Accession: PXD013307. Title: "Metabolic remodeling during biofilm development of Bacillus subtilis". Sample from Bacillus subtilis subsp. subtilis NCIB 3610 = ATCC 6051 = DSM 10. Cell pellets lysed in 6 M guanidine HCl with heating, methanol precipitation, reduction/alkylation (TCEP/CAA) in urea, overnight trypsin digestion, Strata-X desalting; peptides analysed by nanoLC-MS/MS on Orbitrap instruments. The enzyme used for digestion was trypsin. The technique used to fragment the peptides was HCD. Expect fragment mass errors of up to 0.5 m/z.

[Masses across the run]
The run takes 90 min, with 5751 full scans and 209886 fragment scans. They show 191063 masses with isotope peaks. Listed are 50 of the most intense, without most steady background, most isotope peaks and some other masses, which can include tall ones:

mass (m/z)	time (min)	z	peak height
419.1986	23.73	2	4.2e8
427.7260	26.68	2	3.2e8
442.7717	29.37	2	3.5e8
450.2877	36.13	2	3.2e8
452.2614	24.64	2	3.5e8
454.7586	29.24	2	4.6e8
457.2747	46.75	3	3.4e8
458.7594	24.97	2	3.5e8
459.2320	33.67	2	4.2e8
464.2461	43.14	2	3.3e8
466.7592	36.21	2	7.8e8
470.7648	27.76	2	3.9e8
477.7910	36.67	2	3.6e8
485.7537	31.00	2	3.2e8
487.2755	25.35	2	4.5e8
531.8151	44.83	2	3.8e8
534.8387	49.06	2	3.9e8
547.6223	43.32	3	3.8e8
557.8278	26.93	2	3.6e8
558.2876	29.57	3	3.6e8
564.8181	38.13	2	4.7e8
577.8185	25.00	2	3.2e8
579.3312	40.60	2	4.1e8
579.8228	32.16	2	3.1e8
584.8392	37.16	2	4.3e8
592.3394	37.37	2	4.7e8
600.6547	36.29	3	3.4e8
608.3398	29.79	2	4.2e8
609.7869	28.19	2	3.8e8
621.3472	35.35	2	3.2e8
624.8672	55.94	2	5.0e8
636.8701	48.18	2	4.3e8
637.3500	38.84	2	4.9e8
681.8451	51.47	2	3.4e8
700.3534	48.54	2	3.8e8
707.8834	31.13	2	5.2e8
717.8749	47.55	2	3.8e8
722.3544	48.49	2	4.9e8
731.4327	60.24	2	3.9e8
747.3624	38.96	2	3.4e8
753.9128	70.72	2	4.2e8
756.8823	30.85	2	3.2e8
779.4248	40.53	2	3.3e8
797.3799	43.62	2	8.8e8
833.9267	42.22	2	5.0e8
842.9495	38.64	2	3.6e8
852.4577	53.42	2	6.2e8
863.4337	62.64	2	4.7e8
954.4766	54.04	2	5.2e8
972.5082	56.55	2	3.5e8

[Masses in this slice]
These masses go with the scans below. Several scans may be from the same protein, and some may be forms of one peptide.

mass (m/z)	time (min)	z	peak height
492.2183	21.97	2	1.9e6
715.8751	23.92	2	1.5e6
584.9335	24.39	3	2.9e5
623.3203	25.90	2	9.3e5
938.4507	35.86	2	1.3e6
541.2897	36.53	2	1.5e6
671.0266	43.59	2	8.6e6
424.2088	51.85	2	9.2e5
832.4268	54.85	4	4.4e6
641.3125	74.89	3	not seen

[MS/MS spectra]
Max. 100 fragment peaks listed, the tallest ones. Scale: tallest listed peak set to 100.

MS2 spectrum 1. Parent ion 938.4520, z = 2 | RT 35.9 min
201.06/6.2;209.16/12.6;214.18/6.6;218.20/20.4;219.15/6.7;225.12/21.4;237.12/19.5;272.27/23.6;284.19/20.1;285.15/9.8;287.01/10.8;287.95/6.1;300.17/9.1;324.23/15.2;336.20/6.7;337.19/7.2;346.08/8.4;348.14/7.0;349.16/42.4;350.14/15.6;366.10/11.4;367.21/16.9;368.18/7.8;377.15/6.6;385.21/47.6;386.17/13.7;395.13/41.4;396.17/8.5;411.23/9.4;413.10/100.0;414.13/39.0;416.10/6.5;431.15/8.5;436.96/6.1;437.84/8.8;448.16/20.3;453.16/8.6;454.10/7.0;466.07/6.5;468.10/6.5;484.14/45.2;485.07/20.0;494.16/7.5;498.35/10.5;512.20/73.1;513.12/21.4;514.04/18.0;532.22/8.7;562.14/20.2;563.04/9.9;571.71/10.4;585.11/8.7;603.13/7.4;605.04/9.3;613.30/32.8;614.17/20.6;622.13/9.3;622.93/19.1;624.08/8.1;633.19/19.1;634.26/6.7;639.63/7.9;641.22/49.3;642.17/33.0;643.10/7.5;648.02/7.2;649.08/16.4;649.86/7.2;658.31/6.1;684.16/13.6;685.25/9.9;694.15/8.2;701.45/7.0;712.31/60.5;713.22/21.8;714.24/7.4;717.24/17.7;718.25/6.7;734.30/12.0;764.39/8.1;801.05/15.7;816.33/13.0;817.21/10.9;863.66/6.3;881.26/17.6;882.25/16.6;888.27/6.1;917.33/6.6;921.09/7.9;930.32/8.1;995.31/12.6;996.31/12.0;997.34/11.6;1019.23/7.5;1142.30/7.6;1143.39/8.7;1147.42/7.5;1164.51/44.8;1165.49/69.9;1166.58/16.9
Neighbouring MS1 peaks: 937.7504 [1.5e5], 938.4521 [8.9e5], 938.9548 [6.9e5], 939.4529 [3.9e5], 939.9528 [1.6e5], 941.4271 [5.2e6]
Possible peptides:
1. STSHVEAPADFTANVMAK - near certain, 99%
Peak labels: y(2) = 218.20 | y(3) = 349.16 | y(4) = 448.16 | y(5) = 562.14 | y(6) = 633.19 | y(7) = 734.30 | y(8) = 881.26 | y(11) = 1164.51 | y(15)^2+ = 801.05 | b(4) = 413.10 | b(5) = 512.20 | b(6) = 641.22 | b(7) = 712.31 | b(10) = 995.31 | y(2)-17 = 201.06 | y(4)-17 = 431.15 | y(11)-17 = 1147.42 | b(4)-18 = 395.13 | b(5)-18 = 494.16 | b(4)-18 isotope = 396.17 | b(4) isotope = 414.13 | b(5) isotope = 513.12 | y(5) isotope = 563.04 | y(6) isotope = 634.26 | b(7) isotope = 713.22

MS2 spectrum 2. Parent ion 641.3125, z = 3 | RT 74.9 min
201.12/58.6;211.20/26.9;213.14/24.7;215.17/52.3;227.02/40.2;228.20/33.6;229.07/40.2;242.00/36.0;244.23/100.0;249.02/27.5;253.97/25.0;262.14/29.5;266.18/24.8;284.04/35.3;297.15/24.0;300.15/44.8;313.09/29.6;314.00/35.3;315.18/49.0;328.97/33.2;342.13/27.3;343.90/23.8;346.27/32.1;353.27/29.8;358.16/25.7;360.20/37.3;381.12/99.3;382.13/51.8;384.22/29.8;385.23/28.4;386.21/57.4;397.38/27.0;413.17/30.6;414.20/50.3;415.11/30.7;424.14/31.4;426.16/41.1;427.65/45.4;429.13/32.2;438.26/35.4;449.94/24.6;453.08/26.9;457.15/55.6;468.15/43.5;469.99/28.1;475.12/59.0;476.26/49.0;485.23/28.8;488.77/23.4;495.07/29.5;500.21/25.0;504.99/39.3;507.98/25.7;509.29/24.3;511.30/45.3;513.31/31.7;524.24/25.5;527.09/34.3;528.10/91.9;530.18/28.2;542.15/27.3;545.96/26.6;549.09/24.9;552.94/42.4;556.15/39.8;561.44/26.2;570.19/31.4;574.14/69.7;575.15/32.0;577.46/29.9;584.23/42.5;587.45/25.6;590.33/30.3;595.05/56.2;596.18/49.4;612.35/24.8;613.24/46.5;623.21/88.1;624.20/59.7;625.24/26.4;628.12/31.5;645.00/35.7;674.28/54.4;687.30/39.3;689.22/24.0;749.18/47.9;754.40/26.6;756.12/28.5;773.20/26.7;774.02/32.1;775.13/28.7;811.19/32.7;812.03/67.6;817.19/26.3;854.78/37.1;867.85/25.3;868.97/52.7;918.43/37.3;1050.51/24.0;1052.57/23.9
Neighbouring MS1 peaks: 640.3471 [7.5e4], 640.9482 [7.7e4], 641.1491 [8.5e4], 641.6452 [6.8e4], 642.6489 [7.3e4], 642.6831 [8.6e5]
Possible peptides: unidentified

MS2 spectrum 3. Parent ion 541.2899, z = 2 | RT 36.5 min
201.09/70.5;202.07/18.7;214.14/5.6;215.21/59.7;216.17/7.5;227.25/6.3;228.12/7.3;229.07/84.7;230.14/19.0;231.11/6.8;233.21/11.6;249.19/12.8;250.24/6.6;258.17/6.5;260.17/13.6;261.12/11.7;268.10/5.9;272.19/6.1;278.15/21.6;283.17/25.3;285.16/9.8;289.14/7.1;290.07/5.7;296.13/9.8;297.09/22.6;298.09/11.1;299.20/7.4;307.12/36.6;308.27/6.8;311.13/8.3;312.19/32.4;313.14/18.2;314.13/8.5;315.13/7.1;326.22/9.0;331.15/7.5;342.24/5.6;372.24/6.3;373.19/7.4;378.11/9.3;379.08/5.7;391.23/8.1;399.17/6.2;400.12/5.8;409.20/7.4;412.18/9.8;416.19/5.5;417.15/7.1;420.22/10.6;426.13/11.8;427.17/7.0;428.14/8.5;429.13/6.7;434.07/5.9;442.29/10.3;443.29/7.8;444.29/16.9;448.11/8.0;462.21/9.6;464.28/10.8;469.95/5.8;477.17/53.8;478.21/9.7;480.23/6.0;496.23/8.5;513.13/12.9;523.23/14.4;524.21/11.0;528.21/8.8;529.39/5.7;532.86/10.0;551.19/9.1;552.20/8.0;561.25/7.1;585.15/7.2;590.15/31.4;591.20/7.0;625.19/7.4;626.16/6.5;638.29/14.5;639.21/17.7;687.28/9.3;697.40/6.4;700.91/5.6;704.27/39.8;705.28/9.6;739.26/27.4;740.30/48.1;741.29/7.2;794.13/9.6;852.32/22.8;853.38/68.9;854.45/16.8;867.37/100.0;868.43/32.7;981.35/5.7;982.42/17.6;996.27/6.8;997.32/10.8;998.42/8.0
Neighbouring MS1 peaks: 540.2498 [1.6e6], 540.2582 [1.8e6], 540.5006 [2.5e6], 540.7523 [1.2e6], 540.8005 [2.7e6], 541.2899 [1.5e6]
Possible peptides:
1. TLYNIGLC(cam)K - near certain, 99%
Peak labels: y(2) = 307.12 | y(3) = 420.22 | y(4) = 477.17 | y(5) = 590.15 | y(6) = 704.27 | y(7) = 867.37 | b(2) = 215.21 | b(3) = 378.11 | y(2)-18 = 289.14 | y(6)-17 = 687.28 | y(4) isotope = 478.21 | y(5) isotope = 591.20 | y(6) isotope = 705.28 | y(7) isotope = 868.43

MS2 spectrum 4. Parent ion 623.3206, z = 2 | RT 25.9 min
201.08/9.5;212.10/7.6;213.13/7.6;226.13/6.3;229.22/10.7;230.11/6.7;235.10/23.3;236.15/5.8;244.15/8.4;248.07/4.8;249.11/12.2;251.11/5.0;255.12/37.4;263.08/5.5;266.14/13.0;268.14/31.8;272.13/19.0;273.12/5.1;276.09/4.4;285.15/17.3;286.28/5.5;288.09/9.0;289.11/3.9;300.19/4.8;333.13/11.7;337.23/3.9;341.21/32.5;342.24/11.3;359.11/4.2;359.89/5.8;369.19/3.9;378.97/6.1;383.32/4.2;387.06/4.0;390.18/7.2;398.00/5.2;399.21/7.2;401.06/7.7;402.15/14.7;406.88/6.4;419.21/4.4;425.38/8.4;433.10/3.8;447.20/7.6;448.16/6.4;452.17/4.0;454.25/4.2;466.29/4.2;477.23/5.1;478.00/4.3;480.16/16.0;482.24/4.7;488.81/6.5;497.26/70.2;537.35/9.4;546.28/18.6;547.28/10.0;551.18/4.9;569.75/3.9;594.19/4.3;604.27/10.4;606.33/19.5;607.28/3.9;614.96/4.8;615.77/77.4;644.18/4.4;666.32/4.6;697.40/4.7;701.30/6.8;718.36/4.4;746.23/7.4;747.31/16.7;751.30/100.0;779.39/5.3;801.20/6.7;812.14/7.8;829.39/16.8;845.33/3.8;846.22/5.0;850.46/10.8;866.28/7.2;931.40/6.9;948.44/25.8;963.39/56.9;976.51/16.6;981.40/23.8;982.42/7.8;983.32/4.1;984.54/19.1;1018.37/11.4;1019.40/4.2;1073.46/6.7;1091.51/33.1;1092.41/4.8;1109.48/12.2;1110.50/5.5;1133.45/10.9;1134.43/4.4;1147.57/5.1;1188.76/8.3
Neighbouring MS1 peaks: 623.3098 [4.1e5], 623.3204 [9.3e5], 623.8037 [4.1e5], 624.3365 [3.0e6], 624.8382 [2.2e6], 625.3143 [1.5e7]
Possible peptides:
1. IDGDVTVVNGEK - very likely, 90%
Peak labels: y(2) = 276.09 | y(3) = 333.13 | y(4) = 447.20 | y(5) = 546.28 | y(8) = 845.33 | b(2) = 229.22 | b(4) = 401.06 | b(3)-18 = 268.14 | b(5)-18 = 482.24 | a(2) = 201.08

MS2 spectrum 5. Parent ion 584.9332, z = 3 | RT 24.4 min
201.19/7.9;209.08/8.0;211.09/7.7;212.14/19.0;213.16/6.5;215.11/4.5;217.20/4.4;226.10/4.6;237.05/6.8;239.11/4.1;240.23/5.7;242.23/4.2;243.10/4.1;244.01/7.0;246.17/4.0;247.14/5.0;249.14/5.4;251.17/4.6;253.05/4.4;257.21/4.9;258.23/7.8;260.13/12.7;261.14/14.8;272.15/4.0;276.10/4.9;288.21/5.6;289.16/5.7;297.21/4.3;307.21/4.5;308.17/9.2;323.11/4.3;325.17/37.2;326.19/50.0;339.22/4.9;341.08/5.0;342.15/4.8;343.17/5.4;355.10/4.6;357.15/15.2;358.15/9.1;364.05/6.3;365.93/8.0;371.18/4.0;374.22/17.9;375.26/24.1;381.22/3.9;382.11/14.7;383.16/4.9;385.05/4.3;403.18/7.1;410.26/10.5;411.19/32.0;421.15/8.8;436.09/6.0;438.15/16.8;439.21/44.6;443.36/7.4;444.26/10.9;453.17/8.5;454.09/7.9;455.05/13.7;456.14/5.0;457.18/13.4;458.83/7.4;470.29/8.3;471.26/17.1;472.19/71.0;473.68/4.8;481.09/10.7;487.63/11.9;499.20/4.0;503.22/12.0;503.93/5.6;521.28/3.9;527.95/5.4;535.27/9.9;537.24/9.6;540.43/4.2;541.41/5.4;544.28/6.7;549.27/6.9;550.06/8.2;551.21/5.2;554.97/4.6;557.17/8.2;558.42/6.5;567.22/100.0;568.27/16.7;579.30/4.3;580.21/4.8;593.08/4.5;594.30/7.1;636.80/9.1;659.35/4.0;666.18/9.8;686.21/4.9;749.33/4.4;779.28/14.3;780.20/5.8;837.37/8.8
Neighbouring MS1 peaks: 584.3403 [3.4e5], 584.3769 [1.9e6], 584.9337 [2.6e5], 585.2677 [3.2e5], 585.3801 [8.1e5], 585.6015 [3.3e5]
Possible peptides:
1. DEHVLNEHLETC(cam)EK - near certain, 99%
Peak labels: y(2) = 276.10 | y(3) = 436.09 | y(4) = 537.24 | y(5) = 666.18 | y(6) = 779.28 | y(10)^2+ = 636.80 | b(3) = 382.11 | b(4) = 481.09 | b(5) = 594.30 | b(7) = 837.37 | b(8)^2+ = 487.63 | b(7)-18^2+ = 410.26 | b(9)-18^2+ = 535.27 | a(4) = 453.17 | b(3) isotope = 383.16 | y(6) isotope = 780.20

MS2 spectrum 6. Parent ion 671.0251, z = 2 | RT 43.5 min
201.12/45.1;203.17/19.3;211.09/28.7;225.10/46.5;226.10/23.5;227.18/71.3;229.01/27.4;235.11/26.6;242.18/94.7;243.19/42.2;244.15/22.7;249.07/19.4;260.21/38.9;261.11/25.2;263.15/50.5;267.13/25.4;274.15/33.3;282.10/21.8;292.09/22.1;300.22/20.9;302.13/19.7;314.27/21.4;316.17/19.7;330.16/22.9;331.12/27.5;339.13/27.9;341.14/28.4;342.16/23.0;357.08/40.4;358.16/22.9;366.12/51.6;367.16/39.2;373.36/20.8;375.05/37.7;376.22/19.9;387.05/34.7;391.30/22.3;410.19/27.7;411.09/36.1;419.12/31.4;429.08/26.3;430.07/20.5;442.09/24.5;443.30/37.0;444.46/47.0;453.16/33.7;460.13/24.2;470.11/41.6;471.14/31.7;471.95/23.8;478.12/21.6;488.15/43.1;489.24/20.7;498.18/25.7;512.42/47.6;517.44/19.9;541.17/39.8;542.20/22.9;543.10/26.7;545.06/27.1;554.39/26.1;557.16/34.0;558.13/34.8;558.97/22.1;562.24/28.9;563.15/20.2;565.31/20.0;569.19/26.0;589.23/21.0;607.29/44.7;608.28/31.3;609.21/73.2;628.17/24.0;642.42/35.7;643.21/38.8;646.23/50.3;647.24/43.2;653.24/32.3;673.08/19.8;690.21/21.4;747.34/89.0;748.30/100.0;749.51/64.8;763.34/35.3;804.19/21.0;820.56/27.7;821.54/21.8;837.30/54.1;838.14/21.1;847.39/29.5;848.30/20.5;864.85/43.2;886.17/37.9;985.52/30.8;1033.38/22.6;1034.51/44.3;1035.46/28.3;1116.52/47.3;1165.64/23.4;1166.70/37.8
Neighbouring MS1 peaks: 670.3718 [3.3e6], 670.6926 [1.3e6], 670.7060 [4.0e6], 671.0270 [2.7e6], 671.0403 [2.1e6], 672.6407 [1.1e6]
Possible peptides: unassigned

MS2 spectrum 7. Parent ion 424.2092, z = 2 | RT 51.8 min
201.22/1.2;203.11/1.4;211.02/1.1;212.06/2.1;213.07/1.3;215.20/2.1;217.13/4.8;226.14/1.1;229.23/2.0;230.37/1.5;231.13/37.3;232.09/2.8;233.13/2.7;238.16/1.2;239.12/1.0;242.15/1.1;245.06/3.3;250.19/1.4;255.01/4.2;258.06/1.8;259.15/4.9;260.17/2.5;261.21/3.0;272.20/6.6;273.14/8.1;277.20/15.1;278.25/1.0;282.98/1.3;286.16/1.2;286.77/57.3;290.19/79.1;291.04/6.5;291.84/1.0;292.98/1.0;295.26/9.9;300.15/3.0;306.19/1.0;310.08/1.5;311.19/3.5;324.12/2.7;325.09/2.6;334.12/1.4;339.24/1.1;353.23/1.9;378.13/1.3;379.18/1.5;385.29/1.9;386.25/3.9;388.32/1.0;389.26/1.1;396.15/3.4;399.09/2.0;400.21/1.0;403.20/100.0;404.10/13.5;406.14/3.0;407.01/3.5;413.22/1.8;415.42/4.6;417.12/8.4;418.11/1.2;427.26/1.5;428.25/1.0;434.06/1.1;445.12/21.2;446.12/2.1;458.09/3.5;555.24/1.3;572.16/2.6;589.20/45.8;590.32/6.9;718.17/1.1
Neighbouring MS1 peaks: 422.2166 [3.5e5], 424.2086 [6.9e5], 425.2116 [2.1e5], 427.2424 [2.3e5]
Possible peptides: unidentified

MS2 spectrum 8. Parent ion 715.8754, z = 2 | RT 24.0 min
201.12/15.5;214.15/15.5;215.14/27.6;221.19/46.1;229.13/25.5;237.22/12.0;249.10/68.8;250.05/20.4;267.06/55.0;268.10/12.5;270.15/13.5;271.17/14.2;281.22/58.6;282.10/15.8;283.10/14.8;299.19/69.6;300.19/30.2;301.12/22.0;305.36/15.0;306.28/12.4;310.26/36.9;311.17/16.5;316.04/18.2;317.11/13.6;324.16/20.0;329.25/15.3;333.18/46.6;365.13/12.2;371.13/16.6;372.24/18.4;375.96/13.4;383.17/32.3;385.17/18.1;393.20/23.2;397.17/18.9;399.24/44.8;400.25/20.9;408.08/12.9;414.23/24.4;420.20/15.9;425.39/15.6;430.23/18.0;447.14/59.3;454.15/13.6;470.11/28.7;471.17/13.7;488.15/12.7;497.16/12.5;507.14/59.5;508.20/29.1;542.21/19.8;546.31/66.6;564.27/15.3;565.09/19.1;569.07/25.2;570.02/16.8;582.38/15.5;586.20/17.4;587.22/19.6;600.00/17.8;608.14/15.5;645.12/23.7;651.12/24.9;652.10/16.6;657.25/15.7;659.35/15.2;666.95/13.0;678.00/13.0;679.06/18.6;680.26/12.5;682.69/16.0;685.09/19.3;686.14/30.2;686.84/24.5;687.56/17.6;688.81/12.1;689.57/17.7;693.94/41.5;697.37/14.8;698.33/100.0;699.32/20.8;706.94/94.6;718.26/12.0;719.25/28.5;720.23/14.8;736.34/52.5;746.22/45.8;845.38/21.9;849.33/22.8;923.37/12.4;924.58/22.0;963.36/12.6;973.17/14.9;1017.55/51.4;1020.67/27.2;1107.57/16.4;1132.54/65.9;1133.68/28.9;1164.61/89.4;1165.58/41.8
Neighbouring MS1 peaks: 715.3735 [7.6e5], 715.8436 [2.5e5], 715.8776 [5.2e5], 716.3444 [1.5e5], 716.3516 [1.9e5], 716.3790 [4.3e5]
Compared with scan 4, the neutral mass is about 185.11 Da heavier. Recurring here: that scan's y(3), y(4), y(5) and y(8). Moved by the same mass: scan 4's b(2) to 414.23 (b(4) here), b(4) to 586.20 (b(6) here).
Possible peptides:
1. GKIDGDVTVVNGEK - very likely, 90%
Peak labels: y(3) = 333.18 | y(4) = 447.14 | y(5) = 546.31 | y(7) = 746.22 | y(8) = 845.38 | y(10) = 1017.55 | y(11) = 1132.54 | y(13)^2+ = 687.56 | b(3) = 299.19 | b(4) = 414.23 | b(6) = 586.20 | y(4)-17 = 430.23 | b(3)-18 = 281.22 | b(4)-17 = 397.17 | b(5)-17 = 454.15 | a(3) = 271.17 | prec-18^2+ = 706.94 | y(11) isotope = 1133.68

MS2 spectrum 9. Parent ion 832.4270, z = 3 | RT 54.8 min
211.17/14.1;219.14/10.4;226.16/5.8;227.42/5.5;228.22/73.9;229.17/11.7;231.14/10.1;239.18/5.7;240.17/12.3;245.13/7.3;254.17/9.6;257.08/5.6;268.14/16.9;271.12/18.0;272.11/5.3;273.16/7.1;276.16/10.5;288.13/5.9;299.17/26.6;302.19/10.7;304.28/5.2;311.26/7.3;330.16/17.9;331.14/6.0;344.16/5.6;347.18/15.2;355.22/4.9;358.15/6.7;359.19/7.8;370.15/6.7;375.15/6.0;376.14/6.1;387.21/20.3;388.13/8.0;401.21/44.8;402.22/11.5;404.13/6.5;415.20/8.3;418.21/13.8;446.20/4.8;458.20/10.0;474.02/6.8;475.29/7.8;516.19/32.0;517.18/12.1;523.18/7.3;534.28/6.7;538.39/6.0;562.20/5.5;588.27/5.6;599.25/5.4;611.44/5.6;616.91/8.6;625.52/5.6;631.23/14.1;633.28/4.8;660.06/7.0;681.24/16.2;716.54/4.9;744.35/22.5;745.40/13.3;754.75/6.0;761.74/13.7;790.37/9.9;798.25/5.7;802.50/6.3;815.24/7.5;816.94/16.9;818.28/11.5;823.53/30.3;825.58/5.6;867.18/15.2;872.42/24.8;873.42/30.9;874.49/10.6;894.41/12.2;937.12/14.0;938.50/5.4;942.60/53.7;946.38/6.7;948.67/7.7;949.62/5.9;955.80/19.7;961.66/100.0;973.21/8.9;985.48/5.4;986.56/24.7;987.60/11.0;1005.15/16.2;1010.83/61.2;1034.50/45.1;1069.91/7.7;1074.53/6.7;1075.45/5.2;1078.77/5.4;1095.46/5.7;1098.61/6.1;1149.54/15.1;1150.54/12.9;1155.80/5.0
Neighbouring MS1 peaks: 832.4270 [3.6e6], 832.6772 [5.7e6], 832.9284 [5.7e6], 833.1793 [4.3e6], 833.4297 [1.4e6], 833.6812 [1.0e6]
Possible peptides: none found

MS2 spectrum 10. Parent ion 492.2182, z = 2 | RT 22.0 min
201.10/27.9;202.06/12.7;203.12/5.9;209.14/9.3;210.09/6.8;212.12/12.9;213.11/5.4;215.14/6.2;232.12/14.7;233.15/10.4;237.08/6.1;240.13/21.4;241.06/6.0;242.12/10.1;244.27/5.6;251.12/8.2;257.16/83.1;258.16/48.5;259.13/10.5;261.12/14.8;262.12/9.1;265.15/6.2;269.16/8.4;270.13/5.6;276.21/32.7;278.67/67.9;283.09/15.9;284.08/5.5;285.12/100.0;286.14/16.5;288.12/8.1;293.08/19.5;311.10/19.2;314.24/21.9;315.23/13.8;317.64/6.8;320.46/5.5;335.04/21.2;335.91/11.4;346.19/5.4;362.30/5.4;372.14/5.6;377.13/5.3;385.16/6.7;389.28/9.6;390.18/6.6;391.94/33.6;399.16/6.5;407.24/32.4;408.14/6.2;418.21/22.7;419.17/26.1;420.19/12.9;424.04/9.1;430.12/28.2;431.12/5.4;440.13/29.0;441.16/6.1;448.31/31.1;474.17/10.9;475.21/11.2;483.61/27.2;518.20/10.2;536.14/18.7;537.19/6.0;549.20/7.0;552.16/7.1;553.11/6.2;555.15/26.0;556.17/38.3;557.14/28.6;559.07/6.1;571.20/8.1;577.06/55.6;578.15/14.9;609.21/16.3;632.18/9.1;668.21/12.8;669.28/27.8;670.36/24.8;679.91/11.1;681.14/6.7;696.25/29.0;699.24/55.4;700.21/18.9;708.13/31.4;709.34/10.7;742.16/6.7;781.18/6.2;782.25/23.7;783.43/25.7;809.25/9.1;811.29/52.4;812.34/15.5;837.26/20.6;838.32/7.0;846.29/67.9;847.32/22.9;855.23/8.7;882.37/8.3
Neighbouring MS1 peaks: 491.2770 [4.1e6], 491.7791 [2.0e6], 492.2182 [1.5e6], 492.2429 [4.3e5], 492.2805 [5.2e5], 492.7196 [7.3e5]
Possible peptides:
1. HFYEMEK - near certain, 99%
Peak labels: y(2) = 276.21 | y(3) = 407.24 | y(4) = 536.14 | y(5) = 699.24 | y(6) = 846.29 | b(2) = 285.12 | b(3) = 448.31 | b(4) = 577.06 | b(5) = 708.13 | b(6) = 837.26 | b(3)-18 = 430.12 | b(4)-18 = 559.07 | a(2) = 257.16 | a(4) = 549.20 | y(3) isotope = 408.14 | b(3)-18 isotope = 431.12 | y(4) isotope = 537.19 | b(4) isotope = 578.15 | y(5) isotope = 700.21 | b(6) isotope = 838.32 | y(6) isotope = 847.32

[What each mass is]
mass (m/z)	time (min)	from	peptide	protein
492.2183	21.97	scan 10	HFYEMEK	rsiW
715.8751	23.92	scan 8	GKIDGDVTVVNGEK	rsiW
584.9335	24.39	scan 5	DEHVLNEHLETC(cam)EK	rsiW
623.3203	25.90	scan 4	IDGDVTVVNGEK	rsiW
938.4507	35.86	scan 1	STSHVEAPADFTANVMAK	rsiW
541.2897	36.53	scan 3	TLYNIGLC(cam)K	rapF
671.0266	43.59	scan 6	no label	-
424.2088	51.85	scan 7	no label	-
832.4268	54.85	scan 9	no label	-
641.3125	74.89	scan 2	no label	-

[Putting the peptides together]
- Scans 1, 4, 5, 8 and 10: 5 peptides of Anti-sigma-W factor RsiW (rsiW, Q45588). These scans cover residues 23-36, 40-46, 53-70 and 152-165 of its 208 residues.